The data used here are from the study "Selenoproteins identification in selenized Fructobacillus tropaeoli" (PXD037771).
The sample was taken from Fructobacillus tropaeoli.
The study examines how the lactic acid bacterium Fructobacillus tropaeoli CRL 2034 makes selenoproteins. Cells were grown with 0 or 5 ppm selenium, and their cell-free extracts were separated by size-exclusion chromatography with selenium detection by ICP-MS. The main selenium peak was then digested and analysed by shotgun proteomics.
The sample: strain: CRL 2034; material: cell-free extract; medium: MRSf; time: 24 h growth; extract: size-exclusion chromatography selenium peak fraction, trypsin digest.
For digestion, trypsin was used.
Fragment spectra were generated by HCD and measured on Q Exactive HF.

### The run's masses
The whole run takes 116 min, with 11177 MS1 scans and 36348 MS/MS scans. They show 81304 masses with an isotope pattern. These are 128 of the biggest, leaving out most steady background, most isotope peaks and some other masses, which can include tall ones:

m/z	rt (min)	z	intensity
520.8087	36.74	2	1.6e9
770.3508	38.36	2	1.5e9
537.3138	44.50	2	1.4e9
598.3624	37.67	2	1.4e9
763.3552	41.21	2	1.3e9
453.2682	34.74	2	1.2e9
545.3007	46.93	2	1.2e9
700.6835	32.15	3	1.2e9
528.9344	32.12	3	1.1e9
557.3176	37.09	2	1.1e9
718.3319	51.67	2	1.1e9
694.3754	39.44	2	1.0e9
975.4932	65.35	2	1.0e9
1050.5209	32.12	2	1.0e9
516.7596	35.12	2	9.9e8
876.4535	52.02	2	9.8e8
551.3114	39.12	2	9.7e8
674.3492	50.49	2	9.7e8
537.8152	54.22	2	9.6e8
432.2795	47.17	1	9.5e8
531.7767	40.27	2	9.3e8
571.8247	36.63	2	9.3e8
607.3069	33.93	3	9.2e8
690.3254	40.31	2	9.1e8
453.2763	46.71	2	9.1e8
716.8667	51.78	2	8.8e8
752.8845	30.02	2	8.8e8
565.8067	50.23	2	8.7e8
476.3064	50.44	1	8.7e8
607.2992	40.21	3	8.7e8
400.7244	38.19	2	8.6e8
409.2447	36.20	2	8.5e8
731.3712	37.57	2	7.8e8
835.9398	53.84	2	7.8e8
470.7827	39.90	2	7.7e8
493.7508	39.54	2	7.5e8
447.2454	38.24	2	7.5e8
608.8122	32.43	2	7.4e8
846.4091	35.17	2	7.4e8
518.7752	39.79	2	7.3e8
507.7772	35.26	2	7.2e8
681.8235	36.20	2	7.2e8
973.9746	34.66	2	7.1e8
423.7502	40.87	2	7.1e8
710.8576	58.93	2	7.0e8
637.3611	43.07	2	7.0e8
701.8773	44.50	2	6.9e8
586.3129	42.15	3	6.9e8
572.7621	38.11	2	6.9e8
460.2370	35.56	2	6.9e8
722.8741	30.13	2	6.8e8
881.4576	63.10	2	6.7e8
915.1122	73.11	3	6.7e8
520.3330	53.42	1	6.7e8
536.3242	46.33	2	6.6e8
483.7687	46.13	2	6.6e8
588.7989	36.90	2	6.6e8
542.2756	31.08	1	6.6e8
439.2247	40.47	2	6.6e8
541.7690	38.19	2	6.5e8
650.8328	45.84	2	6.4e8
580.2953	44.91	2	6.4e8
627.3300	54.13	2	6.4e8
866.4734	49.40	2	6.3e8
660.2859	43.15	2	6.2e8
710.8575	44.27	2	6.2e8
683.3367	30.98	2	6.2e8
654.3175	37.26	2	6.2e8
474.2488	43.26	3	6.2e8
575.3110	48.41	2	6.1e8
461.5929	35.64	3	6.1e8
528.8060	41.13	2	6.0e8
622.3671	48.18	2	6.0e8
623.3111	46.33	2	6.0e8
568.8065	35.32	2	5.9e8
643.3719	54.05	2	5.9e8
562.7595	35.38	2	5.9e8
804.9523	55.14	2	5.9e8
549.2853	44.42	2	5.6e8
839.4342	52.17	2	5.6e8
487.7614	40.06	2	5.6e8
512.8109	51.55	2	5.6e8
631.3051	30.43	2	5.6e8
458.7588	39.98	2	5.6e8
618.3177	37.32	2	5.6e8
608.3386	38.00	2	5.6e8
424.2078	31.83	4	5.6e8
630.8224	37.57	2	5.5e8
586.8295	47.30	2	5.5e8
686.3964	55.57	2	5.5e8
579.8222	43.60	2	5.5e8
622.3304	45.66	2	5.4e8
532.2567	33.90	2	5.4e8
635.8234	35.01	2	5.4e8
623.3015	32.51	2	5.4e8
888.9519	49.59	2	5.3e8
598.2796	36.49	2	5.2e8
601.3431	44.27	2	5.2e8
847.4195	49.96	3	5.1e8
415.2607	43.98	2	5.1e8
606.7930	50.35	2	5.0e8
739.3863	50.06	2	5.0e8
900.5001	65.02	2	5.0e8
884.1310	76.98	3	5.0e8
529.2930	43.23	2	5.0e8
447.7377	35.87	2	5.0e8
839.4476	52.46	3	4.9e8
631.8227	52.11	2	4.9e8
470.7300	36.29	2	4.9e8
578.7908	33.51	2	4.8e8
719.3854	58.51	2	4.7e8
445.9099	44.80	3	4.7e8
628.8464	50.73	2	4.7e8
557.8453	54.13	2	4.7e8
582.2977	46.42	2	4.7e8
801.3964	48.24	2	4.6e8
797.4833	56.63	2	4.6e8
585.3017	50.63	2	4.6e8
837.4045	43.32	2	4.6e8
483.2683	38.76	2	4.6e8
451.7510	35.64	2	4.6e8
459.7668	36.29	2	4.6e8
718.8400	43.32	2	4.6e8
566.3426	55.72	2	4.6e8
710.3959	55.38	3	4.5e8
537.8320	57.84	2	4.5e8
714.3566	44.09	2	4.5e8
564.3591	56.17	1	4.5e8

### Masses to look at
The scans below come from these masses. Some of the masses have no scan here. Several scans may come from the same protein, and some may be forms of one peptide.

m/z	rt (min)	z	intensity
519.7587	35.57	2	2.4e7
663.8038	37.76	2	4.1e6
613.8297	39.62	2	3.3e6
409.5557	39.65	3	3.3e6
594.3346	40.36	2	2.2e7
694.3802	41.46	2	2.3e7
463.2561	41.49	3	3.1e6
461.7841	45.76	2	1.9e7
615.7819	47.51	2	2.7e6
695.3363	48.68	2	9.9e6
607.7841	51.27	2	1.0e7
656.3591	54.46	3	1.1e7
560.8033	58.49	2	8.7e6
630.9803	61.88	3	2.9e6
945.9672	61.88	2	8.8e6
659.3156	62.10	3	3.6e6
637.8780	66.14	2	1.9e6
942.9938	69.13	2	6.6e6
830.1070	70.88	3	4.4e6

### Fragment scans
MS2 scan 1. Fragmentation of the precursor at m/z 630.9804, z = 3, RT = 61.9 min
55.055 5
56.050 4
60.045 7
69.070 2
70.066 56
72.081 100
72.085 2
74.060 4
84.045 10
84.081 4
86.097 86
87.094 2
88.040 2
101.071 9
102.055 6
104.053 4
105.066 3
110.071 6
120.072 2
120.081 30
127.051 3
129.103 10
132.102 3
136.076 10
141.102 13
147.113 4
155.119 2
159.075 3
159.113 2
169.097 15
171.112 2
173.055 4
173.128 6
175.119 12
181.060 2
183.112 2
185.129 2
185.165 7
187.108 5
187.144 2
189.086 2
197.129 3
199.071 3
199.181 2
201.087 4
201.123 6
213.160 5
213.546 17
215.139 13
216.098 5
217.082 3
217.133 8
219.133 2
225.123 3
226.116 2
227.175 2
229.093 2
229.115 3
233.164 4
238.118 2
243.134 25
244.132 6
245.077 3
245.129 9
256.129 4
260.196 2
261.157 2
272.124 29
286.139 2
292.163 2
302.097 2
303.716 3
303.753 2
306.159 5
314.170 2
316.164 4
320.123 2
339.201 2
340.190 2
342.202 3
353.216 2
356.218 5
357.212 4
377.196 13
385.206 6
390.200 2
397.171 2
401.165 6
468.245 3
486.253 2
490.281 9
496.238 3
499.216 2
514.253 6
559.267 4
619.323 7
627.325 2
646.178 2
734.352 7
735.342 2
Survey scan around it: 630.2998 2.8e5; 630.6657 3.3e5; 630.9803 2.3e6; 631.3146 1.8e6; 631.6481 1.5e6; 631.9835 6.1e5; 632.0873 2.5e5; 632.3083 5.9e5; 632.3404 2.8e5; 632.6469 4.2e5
Top candidate: GDVIEIFPASQDELAMR (high)
From: UvrABC system protein B (uvrB, A0ABM9MZS2)
Identified fragments: imm S 60.05, imm P 70.07, imm V 72.08, imm E-H2O 84.05, imm L/I 86.10, imm D 88.04, imm Q 101.07, imm E 102.06, imm M 104.05, imm F 120.08, int PA-CO 141.10, int AS 159.08, int PA 169.10, b2+ 173.06, y1+ 175.12, int LA 185.13, int VI-CO 185.17, int VI 213.16, int IE-CO 215.14, int SQ 216.10, int DE-CO 217.08, int FP-CO 217.13, int IE-H2O 225.12, int IF-CO 233.16, int PAS-H2O 238.12, int IE 243.13, a3+ 244.13, int DE 245.08, int FP 245.13, int PAS 256.13, int IF 261.16, b3+ 272.12, y2+ 306.16, int ELA 314.17, int FPA 316.16, int VIE 342.20, int IEI 356.22, a4+ 357.21, y3+ 377.20, b4+ 385.21, int EIF 390.20, a5+ 486.25, y4+ 490.28, b5-H2O+ 496.24, int PASQD 499.22, b5+ 514.25, y10++ 559.27, y5+ 619.32, b6+ 627.33, y6+ 734.35

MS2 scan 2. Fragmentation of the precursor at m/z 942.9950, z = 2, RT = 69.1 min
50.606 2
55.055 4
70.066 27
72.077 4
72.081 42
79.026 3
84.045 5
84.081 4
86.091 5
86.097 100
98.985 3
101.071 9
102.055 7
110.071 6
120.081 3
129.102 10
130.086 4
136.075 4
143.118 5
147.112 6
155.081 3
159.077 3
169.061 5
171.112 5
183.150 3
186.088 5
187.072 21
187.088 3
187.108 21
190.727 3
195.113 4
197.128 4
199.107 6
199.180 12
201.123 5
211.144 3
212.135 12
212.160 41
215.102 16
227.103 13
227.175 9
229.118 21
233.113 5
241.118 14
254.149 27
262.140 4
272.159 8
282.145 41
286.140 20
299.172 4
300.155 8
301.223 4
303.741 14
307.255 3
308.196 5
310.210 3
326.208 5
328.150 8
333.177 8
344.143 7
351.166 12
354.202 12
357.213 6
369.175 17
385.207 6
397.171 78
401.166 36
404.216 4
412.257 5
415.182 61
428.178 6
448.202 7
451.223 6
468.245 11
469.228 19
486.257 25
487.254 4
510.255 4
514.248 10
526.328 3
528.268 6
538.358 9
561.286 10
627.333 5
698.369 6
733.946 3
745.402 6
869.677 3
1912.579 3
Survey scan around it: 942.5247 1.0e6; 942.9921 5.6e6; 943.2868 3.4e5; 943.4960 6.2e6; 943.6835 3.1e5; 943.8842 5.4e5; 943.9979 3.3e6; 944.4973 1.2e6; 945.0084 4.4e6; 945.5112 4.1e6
Top candidate: EGIDVPETSLVAILDADK (high)
From: UvrABC system protein B (uvrB, A0ABM9MZS2)
Identified fragments: imm P 70.07, imm V 72.08, imm E-H2O 84.05, imm K-NH3 84.08, imm L/I 86.10, a1+ 102.06, y1-H2O+ 129.10, y1-NH3+ 130.09, int GI-CO 143.12, y1+ 147.11, a2+ 159.08, b2-H2O+ 169.06, int GI 171.11, b2+ 187.07, int DV-CO 187.11, int VP 197.13, int PE-CO 199.11, int IL-CO 199.18, int SL 201.12, int DV 215.10, int PE 227.10, int IL 227.18, int ID 229.12, y2+ 262.14, a3+ 272.16, b3-H2O+ 282.15, int GID 286.14, b3+ 300.16, int PET 328.15, y3+ 333.18, int GIDV 385.21, b4-H2O+ 397.17, b4+ 415.18, y4+ 448.20, a5+ 486.26, b5+ 514.25, int PETSL 528.27, y5+ 561.29, int PETSLV 627.33, y7+ 745.40

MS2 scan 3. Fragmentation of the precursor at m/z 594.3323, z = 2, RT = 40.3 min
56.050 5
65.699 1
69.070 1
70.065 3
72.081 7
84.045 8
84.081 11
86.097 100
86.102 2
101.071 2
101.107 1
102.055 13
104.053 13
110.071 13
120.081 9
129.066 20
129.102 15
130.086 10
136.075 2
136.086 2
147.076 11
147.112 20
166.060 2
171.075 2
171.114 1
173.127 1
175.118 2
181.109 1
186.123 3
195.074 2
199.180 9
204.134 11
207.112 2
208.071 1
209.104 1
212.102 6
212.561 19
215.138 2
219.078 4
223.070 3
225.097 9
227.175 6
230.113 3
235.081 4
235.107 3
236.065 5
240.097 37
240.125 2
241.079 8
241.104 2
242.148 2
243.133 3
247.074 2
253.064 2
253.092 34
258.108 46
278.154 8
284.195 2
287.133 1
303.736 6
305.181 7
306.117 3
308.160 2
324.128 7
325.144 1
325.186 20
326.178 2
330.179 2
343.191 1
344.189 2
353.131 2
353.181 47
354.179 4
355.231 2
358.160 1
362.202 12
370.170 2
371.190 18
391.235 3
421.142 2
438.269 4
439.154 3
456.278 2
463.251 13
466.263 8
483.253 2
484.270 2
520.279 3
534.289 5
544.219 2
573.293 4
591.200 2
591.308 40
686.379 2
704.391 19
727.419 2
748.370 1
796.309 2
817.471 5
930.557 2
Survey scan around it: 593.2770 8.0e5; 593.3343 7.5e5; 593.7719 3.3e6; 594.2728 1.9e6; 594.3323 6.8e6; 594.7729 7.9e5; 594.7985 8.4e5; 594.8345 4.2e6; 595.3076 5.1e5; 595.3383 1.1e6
Top candidate: EQILLGATGTGK (fairly high)
From: UvrABC system protein B (uvrB, A0ABM9MZS2)
Identified fragments: imm E-H2O 84.05, imm K-NH3 84.08, imm L/I 86.10, imm Q 101.07, imm K 101.11, a1+ 102.06, int GA 129.07, y1-H2O+ 129.10, y1-NH3+ 130.09, y1+ 147.11, y2-H2O+ 186.12, int IL-CO 199.18, y2+ 204.13, int IL 227.18, a2+ 230.11, b2-H2O+ 240.10, b2-NH3+ 241.08, int QI 242.15, b2+ 258.11, int LLG 284.20, int GATG 287.13, y3+ 305.18, y4-H2O+ 344.19, b3-H2O+ 353.18, int QIL 355.23, y4+ 362.20, b3+ 371.19, a4+ 456.28, y5+ 463.25, b4-H2O+ 466.26, b4+ 484.27, y6+ 534.29, y7-H2O+ 573.29, y7+ 591.31, y8-H2O+ 686.38, y8+ 704.39, y9+ 817.47, y10+ 930.56

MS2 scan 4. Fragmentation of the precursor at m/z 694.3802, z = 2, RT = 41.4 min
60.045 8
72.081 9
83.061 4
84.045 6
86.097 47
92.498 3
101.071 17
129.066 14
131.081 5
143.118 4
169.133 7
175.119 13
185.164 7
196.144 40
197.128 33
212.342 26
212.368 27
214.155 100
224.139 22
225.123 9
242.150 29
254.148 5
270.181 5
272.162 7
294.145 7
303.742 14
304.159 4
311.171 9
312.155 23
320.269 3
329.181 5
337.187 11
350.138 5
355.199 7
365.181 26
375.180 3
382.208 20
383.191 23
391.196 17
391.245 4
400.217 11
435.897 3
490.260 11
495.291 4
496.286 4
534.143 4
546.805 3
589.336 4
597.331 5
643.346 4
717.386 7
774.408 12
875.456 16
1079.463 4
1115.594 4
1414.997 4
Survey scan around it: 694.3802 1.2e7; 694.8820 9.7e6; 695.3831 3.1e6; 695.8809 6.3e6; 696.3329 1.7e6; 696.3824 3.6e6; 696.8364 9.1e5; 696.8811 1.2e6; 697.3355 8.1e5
Top candidate: QISALTGQVVSER (high)
From: UvrABC system protein B (uvrB, A0ABM9MZS2)
Identified fragments: imm S 60.05, imm V 72.08, imm E-H2O 84.05, imm L/I 86.10, a1+ 101.07, y1+ 175.12, a2+ 214.16, b2-H2O+ 224.14, b2-NH3+ 225.12, b2+ 242.15, int ISA-H2O 254.15, int ISA 272.16, y2+ 304.16, b3-H2O+ 311.17, b3-NH3+ 312.16, b3+ 329.18, b4-H2O+ 382.21, b4-NH3+ 383.19, y3+ 391.20, b4+ 400.22, y4+ 490.26, b5-H2O+ 495.29, y5+ 589.34, y6+ 717.39, y7+ 774.41, y8+ 875.46

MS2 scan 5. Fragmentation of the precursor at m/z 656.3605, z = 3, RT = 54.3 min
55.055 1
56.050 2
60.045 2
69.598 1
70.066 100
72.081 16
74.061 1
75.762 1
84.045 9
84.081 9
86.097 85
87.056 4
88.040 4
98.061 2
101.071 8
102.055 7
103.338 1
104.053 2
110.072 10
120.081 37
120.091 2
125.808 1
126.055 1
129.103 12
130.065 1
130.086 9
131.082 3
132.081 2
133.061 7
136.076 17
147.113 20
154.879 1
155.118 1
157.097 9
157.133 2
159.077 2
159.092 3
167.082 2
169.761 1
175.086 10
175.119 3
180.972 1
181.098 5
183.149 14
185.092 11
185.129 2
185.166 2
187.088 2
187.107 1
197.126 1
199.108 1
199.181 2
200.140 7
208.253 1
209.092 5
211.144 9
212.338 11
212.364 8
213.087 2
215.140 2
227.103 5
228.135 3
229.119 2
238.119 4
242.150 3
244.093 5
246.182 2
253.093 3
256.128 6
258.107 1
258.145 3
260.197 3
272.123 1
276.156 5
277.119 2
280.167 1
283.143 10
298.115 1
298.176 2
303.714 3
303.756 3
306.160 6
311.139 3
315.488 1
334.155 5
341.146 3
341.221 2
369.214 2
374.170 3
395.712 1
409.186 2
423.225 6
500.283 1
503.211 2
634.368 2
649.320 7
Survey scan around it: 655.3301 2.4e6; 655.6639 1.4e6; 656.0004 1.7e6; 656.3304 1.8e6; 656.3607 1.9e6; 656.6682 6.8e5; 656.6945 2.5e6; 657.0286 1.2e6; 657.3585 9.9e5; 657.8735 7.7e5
Top candidate: LPSALDNRPLQLPEFEK (very low)
From: UvrABC system protein B (uvrB, A0ABM9MZS2), if the peptide is right
Identified fragments: imm S 60.05, imm P 70.07, y1++ 74.06, imm E-H2O 84.05, imm K-NH3 84.08, imm L/I 86.10, imm N 87.06, imm D 88.04, imm Q 101.07, imm E 102.06, imm F 120.08, y1-H2O+ 129.10, y1-NH3+ 130.09, int SA-CO 131.08, y1+ 147.11, int PS-CO 157.10, int AL-CO 157.13, int SA 159.08, int PS-H2O 167.08, a2+ 183.15, int PS 185.09, int AL 185.13, int PE-CO 199.11, int PE-H2O 209.09, b2+ 211.14, int PE 227.10, int LD 229.12, int PSA-H2O 238.12, int LQ 242.15, int PSA 256.13, y2-H2O+ 258.15, y2+ 276.16, int EF 277.12, b3-H2O+ 280.17, b3+ 298.18, a4+ 341.22, b4+ 369.21, int PEF 374.17, y3+ 423.23, int PEFE 503.21, y5+ 649.32

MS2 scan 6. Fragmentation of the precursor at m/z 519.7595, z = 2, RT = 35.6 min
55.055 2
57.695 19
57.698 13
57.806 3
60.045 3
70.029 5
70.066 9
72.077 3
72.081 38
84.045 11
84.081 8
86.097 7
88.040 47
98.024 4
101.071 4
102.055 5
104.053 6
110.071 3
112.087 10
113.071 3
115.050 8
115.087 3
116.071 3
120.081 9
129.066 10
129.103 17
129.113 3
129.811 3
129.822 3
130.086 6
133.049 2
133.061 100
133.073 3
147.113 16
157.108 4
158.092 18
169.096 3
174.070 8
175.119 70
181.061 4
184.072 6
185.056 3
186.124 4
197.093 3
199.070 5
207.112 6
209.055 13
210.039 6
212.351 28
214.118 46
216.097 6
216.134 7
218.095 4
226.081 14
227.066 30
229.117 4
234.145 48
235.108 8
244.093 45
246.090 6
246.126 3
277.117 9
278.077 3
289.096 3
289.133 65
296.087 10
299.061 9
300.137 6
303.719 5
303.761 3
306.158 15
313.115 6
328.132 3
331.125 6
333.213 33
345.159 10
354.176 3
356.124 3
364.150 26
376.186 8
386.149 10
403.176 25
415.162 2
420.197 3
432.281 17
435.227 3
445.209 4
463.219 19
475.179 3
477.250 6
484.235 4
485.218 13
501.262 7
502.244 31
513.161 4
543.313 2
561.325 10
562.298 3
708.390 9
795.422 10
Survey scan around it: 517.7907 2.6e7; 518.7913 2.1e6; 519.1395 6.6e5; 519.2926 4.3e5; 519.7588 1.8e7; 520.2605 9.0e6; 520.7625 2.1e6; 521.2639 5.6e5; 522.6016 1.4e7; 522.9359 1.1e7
Top candidate: DQSFEVVSK (high)
From: UvrABC system protein B (uvrB, A0ABM9MZS2)
Identified fragments: imm S 60.05, imm V 72.08, imm E-H2O 84.05, imm K-NH3 84.08, a1+ 88.04, imm Q 101.07, imm E 102.06, imm F 120.08, y1-H2O+ 129.10, y1-NH3+ 130.09, y1+ 147.11, a2+ 216.10, y2-H2O+ 216.13, b2-H2O+ 226.08, b2-NH3+ 227.07, y2+ 234.15, b2+ 244.09, b3-H2O+ 313.12, b3+ 331.13, y3+ 333.21, int SFE 364.15, int FEV 376.19, y4+ 432.28, int SFEV 463.22, y5-H2O+ 543.31, y5+ 561.33, y6+ 708.39, y7+ 795.42

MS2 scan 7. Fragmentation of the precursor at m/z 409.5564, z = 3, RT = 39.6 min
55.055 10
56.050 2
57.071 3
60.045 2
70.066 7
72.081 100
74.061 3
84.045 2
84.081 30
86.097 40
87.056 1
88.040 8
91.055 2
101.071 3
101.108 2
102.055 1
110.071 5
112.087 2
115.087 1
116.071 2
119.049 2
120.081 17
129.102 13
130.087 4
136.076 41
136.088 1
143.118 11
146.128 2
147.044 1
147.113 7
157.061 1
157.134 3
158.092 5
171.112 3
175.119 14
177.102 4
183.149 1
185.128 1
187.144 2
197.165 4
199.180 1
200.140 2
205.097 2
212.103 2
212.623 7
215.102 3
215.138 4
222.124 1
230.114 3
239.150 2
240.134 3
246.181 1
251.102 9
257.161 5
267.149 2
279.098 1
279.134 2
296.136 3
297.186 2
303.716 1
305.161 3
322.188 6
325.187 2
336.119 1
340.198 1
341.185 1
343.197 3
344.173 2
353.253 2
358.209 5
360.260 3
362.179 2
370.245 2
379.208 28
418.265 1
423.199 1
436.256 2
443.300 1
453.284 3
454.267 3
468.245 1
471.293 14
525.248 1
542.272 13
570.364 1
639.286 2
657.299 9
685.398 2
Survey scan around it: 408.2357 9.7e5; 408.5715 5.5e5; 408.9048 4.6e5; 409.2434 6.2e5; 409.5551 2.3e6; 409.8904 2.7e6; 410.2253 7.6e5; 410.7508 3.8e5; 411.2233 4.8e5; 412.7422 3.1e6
Top candidate: KQTLVDYGFR (high)
From: UvrABC system protein B (uvrB, A0ABM9MZS2)
Identified fragments: imm V 72.08, imm T 74.06, imm Q-NH3 84.05, imm K-NH3 84.08, imm L/I 86.10, imm D 88.04, imm Q 101.07, a1+ 101.11, imm R-NH3 112.09, b2-H2O++ 120.08, imm Y 136.08, y1-NH3+ 158.09, y1+ 175.12, int GF-CO 177.10, int TL-CO 187.14, int GF 205.10, int QT-H2O 212.10, int VD 215.10, int TL 215.14, int QT 230.11, b2-H2O+ 239.15, b2-NH3+ 240.13, int DY-CO 251.10, b2+ 257.16, int DY 279.10, y2-NH3+ 305.16, y2+ 322.19, int DYG 336.12, b3-H2O+ 340.20, b3-NH3+ 341.19, b6++ 343.20, b3+ 358.21, y3-NH3+ 362.18, y3+ 379.21, a4+ 443.30, b4-H2O+ 453.28, b4-NH3+ 454.27, b4+ 471.29, y4-NH3+ 525.25, y4+ 542.27, b5+ 570.36, y5-H2O+ 639.29, y5+ 657.30

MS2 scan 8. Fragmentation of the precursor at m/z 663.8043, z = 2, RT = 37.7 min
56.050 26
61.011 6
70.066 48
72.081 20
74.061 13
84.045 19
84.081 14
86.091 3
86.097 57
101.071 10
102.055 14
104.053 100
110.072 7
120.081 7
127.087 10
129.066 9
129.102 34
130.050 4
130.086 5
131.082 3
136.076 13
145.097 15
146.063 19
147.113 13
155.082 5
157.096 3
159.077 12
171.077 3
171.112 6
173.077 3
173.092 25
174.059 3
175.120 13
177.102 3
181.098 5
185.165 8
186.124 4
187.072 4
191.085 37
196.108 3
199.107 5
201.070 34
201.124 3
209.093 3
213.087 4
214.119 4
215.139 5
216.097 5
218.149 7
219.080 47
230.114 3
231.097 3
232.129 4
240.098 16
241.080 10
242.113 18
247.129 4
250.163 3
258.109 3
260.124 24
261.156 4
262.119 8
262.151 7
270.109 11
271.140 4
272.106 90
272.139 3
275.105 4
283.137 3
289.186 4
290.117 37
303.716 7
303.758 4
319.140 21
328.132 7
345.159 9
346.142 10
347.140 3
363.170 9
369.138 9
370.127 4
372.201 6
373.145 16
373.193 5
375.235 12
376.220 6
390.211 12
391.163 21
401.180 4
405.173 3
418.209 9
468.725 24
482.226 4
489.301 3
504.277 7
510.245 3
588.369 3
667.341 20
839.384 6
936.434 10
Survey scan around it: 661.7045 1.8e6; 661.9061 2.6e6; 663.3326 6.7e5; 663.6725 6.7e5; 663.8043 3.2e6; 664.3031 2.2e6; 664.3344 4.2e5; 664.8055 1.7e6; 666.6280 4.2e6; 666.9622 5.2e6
Top candidate: MSATPGDYELSR (high)
From: UvrABC system protein B (uvrB, A0ABM9MZS2)
Identified fragments: imm P 70.07, imm T 74.06, imm E-H2O 84.05, imm L/I 86.10, imm E 102.06, imm M 104.05, int PG-CO 127.09, int SA-CO 131.08, imm Y 136.08, int AT-CO 145.10, int PG 155.08, int SA 159.08, int TP-CO 171.11, int AT 173.09, y1+ 175.12, int TP-H2O 181.10, a2+ 191.09, int TP 199.11, b2-H2O+ 201.07, int LS 201.12, b2+ 219.08, int SAT-H2O 242.11, int SAT 260.12, a3+ 262.12, y2+ 262.15, int PGD 270.11, b3-H2O+ 272.11, b3+ 290.12, a4+ 363.17, y3+ 375.24, b4+ 391.16, y8++ 468.73, y4+ 504.28, y9-H2O++ 510.25, y5+ 667.34, y7+ 839.38, y8+ 936.43

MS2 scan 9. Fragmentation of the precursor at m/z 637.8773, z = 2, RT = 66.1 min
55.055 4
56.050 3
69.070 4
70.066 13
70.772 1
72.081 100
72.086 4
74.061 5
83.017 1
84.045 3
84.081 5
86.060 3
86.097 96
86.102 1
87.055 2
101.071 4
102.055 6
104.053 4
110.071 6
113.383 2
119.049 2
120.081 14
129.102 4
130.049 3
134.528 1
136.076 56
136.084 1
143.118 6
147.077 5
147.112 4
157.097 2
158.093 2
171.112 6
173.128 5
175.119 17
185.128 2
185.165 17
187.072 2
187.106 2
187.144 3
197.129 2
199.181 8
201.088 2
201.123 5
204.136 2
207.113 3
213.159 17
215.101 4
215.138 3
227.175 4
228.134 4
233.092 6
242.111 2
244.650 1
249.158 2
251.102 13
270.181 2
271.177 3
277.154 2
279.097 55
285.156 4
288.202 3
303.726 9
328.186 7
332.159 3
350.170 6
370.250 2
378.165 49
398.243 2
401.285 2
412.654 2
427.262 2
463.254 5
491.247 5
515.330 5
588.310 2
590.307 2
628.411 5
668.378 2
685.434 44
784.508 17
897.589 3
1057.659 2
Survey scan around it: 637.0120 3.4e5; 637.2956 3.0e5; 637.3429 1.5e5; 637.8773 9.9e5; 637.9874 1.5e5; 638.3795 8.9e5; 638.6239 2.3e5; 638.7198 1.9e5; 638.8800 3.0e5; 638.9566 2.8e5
Top candidate: YDVLVGINLLR (high)
From: UvrABC system protein B (uvrB, A0ABM9MZS2)
Identified fragments: imm V 72.08, imm L/I 86.10, imm N 87.06, int VG-CO 129.10, imm Y 136.08, int GI-CO 143.12, int VG 157.10, y1-NH3+ 158.09, int GI 171.11, y1+ 175.12, int VL-CO 185.17, int DV-CO 187.11, int LL-CO 199.18, int VL 213.16, int DV 215.10, int LL 227.18, int IN 228.13, a2+ 251.10, int LVG 270.18, y2-NH3+ 271.18, b2+ 279.10, int GIN 285.16, y2+ 288.20, int DVL 328.19, a3+ 350.17, b3+ 378.17, y3+ 401.29, a4+ 463.25, b4+ 491.25, y4+ 515.33, b5+ 590.31, y5+ 628.41, y6+ 685.43, y7+ 784.51, y8+ 897.59

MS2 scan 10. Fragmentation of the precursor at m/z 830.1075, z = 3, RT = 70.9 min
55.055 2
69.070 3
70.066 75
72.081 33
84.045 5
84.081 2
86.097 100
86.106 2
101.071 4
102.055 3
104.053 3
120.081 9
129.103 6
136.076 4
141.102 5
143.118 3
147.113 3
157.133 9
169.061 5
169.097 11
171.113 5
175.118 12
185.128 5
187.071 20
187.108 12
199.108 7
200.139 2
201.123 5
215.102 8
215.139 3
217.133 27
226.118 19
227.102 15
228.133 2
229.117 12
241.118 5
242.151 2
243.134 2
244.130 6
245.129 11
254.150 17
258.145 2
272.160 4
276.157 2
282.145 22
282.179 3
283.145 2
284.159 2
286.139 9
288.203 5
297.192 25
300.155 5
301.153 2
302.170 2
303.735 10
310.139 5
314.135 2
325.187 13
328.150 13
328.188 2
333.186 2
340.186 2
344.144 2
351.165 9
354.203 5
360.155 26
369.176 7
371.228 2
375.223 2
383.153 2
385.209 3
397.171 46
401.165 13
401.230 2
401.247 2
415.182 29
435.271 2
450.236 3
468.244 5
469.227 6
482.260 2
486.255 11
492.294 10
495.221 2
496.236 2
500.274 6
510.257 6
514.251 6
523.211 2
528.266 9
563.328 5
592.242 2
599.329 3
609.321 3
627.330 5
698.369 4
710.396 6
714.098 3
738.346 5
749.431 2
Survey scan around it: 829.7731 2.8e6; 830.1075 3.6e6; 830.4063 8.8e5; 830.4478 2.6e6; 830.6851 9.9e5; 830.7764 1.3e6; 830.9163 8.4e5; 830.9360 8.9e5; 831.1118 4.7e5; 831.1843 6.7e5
Top candidate: EGIDVPETSLVAILDADKEGFLR isolated at M+1 (fairly high)
From: UvrABC system protein B (uvrB, A0ABM9MZS2)
Identified fragments: imm P 70.07, imm V 72.08, imm E-H2O 84.05, imm K-NH3 84.08, imm L/I 86.10, a1+ 102.06, imm F 120.08, int GI-CO 143.12, int AI-CO 157.13, b2-H2O+ 169.06, int GI 171.11, y1+ 175.12, int AI 185.13, b2+ 187.07, int DV-CO 187.11, int PE-CO 199.11, int SL 201.12, int DV 215.10, int PE 227.10, int ID 229.12, int DK 244.13, int KE 258.15, a3+ 272.16, b3-H2O+ 282.15, int GID 286.14, y2+ 288.20, b3+ 300.16, y5-H2O++ 302.17, int PET-H2O 310.14, int PET 328.15, int IDV 328.19, int SLVA 371.23, y6++ 375.22, int GIDV 385.21, b4-H2O+ 397.17, b4+ 415.18, y3+ 435.27, a5+ 486.26, y4+ 492.29, b5-H2O+ 496.24, b5+ 514.25, int PETSL 528.27, int PETSLV 627.33, y6+ 749.43

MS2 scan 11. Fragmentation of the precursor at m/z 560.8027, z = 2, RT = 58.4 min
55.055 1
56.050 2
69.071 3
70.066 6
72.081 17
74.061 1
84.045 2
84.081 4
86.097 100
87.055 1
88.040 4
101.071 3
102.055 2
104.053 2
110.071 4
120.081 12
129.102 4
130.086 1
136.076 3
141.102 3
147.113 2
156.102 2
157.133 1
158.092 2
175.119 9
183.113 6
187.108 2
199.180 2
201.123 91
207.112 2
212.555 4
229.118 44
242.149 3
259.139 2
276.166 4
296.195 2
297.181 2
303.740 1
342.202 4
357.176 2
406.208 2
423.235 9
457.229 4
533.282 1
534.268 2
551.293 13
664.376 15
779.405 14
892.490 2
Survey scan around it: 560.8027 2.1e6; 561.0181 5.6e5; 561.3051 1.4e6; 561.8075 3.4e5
Top candidate: DLIDIQFTR (high)
From: UvrABC system protein B (uvrB, A0ABM9MZS2)
Identified fragments: imm T 74.06, imm Q-NH3 84.05, imm L/I 86.10, a1+ 88.04, imm Q 101.07, imm F 120.08, y1-NH3+ 158.09, y1+ 175.12, a2+ 201.12, b2+ 229.12, int IQ 242.15, y2-NH3+ 259.14, y2+ 276.17, b3+ 342.20, int DIQ 357.18, y3-NH3+ 406.21, y3+ 423.24, b4+ 457.23, y4-H2O+ 533.28, y4-NH3+ 534.27, y4+ 551.29, y5+ 664.38, y6+ 779.41, y7+ 892.49

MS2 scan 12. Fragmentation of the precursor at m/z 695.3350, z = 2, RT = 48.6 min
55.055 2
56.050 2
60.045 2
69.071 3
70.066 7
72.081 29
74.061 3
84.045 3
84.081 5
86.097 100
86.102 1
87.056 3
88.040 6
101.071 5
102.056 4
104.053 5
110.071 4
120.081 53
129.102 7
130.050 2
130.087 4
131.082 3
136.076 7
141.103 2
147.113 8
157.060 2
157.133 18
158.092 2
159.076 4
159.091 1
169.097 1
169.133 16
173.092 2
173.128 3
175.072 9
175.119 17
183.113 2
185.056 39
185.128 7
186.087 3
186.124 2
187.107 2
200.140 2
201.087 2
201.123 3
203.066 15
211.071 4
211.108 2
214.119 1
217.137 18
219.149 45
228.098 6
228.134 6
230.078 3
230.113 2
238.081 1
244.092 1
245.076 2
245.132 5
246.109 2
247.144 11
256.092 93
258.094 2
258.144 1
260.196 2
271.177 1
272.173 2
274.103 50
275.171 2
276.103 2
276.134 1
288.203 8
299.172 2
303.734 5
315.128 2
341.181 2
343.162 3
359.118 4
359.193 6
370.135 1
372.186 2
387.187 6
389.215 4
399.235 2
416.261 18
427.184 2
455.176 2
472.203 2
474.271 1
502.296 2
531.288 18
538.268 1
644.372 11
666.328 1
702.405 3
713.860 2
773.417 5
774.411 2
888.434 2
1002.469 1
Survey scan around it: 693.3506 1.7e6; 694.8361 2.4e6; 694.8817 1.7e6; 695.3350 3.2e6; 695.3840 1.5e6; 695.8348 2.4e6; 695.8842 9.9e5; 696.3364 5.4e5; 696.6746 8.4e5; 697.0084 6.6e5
Top candidate: DSAINDEIDQLR isolated at M+1 (fairly high)
From: UvrABC system protein B (uvrB, A0ABM9MZS2)
Identified fragments: imm S 60.05, imm E-H2O 84.05, imm L/I 86.10, imm N 87.06, a1+ 88.04, imm Q 101.07, imm E 102.06, int SA-CO 131.08, int AI-CO 157.13, y1-NH3+ 158.09, int SA 159.08, a2+ 175.07, y1+ 175.12, b2-H2O+ 185.06, int AI 185.13, int IN-CO 200.14, b2+ 203.07, int IN 228.13, int ND 230.08, int DQ 244.09, int DE 245.08, a3+ 246.11, b3-H2O+ 256.09, y2-NH3+ 271.18, b3+ 274.10, y2+ 288.20, int AIN 299.17, int IND 343.16, int NDE 359.12, a4+ 359.19, b4+ 387.19, y3-NH3+ 399.24, y3+ 416.26, int INDE 472.20, y4+ 531.29, y5+ 644.37, y6+ 773.42, y7+ 888.43

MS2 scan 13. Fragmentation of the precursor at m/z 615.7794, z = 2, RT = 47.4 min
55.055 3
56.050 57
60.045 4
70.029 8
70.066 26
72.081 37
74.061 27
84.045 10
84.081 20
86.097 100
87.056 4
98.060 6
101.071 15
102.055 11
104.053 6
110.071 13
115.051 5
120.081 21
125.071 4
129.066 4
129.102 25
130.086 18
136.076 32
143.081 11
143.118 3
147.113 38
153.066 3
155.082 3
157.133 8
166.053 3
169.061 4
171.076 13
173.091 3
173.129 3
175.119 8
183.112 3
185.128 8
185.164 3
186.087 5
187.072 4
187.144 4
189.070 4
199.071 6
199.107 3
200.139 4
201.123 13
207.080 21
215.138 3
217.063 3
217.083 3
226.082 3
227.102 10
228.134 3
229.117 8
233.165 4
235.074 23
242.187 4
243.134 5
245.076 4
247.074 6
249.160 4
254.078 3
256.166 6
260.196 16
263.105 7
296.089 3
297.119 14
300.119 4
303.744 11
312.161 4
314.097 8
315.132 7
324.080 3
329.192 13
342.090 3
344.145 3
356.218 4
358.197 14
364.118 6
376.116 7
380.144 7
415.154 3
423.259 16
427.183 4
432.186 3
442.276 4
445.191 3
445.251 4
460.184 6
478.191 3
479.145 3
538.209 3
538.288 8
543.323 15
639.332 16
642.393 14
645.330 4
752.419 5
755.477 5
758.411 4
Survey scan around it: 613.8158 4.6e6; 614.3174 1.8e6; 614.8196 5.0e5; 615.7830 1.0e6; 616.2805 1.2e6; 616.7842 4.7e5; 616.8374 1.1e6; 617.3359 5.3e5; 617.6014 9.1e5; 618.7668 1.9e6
Top candidate: M(+15.99)SEDLTDYLK (high)
From: UvrABC system protein B (uvrB, A0ABM9MZS2)
Identified fragments: imm S 60.05, imm T 74.06, imm E-H2O 84.05, imm K-NH3 84.08, imm L/I 86.10, imm E 102.06, imm M 104.05, y1-H2O+ 129.10, y1-NH3+ 130.09, imm Y 136.08, y1+ 147.11, b2-CH4SO+ 171.08, a2+ 207.08, b2-H2O+ 217.06, b2+ 235.07, y2-H2O+ 242.19, y2+ 260.20, b3-CH4SO+ 300.12, b3+ 364.12, int TDY 380.14, y3+ 423.26, int SEDL 445.19, b4+ 479.15, y4+ 538.29, y5+ 639.33, y6+ 752.42

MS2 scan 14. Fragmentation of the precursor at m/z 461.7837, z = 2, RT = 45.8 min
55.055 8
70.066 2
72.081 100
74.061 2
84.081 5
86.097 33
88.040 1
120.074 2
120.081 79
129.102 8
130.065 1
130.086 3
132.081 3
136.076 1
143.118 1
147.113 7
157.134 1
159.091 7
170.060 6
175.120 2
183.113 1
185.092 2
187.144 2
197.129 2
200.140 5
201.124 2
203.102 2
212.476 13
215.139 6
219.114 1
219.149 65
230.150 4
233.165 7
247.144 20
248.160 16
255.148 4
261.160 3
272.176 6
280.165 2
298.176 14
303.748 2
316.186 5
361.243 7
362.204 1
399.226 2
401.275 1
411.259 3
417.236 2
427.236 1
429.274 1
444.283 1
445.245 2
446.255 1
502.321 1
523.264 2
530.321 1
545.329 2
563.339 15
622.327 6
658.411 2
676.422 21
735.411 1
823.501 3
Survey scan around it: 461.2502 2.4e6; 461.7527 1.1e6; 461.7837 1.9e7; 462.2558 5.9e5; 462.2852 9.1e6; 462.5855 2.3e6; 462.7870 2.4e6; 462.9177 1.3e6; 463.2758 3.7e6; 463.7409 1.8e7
Top candidate: VFITTLTK (high)
From: UvrABC system protein B (uvrB, A0ABM9MZS2)
Identified fragments: imm V 72.08, imm T 74.06, imm K-NH3 84.08, imm L/I 86.10, imm F 120.08, y1-H2O+ 129.10, y1-NH3+ 130.09, y1+ 147.11, int TT-H2O 185.09, int IT-CO 187.14, int IT-H2O 197.13, int TT 203.10, int IT 215.14, a2+ 219.15, y2-H2O+ 230.15, int FI-CO 233.17, b2+ 247.14, y2+ 248.16, int FI 261.16, int ITT-H2O 298.18, int ITT 316.19, y3+ 361.24, int FIT 362.20, int TTLT 417.24, y4-H2O+ 444.28, y5-H2O+ 545.33, y5+ 563.34, y6-H2O+ 658.41, y6+ 676.42

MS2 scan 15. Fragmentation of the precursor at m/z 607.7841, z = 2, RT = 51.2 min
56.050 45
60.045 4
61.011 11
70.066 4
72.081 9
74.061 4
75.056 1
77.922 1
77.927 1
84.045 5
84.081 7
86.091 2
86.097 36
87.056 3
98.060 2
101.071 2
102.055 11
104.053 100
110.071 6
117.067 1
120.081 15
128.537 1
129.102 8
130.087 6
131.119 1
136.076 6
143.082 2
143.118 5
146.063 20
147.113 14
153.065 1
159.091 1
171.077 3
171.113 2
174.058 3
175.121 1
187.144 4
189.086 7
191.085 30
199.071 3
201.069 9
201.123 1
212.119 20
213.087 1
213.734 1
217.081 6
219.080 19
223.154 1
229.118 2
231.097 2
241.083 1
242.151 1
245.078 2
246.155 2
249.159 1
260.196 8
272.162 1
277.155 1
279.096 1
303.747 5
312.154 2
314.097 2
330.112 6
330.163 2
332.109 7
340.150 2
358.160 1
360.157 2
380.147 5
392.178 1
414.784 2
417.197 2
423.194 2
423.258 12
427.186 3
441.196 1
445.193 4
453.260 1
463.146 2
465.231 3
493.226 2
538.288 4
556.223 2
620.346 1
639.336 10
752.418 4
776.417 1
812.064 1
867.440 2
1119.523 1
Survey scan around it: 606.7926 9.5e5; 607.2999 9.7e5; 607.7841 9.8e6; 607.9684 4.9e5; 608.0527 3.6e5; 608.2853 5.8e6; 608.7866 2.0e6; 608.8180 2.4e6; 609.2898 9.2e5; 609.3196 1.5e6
Against scan 13, this peptide measures about 15.99 Da lighter. Shared peaks include scan 13's y1+, y2+, y3+, y4+, y5+ and y6+. Shifted by that mass: that scan's b2+ to 219.08, b4+ to 463.15.
Top candidate: MSEDLTDYLK (high)
From: UvrABC system protein B (uvrB, A0ABM9MZS2)
Identified fragments: imm S 60.05, imm T 74.06, imm E-H2O 84.05, imm K-NH3 84.08, imm L/I 86.10, imm E 102.06, imm M 104.05, y1-H2O+ 129.10, y1-NH3+ 130.09, imm Y 136.08, y1+ 147.11, int SE-CO 189.09, a2+ 191.09, int SE-H2O 199.07, b2-H2O+ 201.07, int DL-CO 201.12, int SE 217.08, b2+ 219.08, int DL 229.12, int ED 245.08, int YL-CO 249.16, y2+ 260.20, int YL 277.16, int DY 279.10, int SED-H2O 314.10, b3-H2O+ 330.11, int SED 332.11, int EDL-H2O 340.15, int EDL 358.16, int TDY 380.15, int DYL 392.18, y3+ 423.26, int SEDL 445.19, b4+ 463.15, int LTDY 493.23, y4+ 538.29, y5+ 639.34, y6+ 752.42, y7+ 867.44

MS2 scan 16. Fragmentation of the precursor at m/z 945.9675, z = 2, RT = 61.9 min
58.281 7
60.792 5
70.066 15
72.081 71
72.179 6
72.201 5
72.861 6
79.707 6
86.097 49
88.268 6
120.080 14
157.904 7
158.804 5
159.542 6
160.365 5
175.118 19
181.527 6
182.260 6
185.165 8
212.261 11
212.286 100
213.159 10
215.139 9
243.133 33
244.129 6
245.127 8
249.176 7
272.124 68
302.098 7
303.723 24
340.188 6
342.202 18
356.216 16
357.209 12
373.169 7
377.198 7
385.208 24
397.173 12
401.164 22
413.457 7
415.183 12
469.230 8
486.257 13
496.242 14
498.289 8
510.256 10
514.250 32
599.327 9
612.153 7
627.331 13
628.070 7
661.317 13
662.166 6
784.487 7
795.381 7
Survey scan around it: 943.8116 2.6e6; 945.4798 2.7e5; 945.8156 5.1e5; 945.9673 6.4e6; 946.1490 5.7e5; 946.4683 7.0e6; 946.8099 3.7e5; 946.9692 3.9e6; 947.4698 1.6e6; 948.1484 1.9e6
The same neutral mass as scan 1, at another charge and at about the same time. The peaks in common include that scan's b3+, b4+, b5+, b6+, y1+ and y3+.
Top candidate: GDVIEIFPASQDELAMR (fairly high)
From: UvrABC system protein B (uvrB, A0ABM9MZS2)
Identified fragments: imm P 70.07, imm V 72.08, imm L/I 86.10, imm F 120.08, y1+ 175.12, a3+ 244.13, b3+ 272.12, int VIE 342.20, int IEI 356.22, y3+ 377.20, b4+ 385.21, a5+ 486.26, b5-H2O+ 496.24, b5+ 514.25, b6+ 627.33

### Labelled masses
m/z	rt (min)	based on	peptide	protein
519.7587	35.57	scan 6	DQSFEVVSK	uvrB
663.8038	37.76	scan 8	MSATPGDYELSR	uvrB
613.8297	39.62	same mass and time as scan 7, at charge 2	KQTLVDYGFR	uvrB
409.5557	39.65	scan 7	KQTLVDYGFR	uvrB
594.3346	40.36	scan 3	EQILLGATGTGK	uvrB
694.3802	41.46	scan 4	QISALTGQVVSER	uvrB
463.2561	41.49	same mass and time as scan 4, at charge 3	QISALTGQVVSER	uvrB
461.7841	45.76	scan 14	VFITTLTK	uvrB
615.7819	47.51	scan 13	M(+15.99)SEDLTDYLK	uvrB
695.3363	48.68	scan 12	DSAINDEIDQLR isolated at M+1	uvrB
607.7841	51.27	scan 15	MSEDLTDYLK	uvrB
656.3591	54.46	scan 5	LPSALDNRPLQLPEFEK (only a guess)	uvrB, if the peptide is right
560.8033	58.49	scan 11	DLIDIQFTR	uvrB
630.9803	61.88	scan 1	GDVIEIFPASQDELAMR	uvrB
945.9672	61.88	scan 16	GDVIEIFPASQDELAMR	uvrB
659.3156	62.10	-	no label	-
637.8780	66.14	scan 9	YDVLVGINLLR	uvrB
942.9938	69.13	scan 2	EGIDVPETSLVAILDADK	uvrB
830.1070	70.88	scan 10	EGIDVPETSLVAILDADKEGFLR isolated at M+1	uvrB

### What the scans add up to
- Scans 1, 2, 3, 4, 6, 7, 8, 9, 10, 11, 12, 13, 14, 15 and 16: 13 peptides of UvrABC system protein B (uvrB, A0ABM9MZS2). These scans cover residues 7-15, 39-50, 117-128, 180-188, 202-218, 231-243, 363-372, 397-408, 455-462, 464-473 and 503-536 of its 669 residues. Scan 5 may belong here too.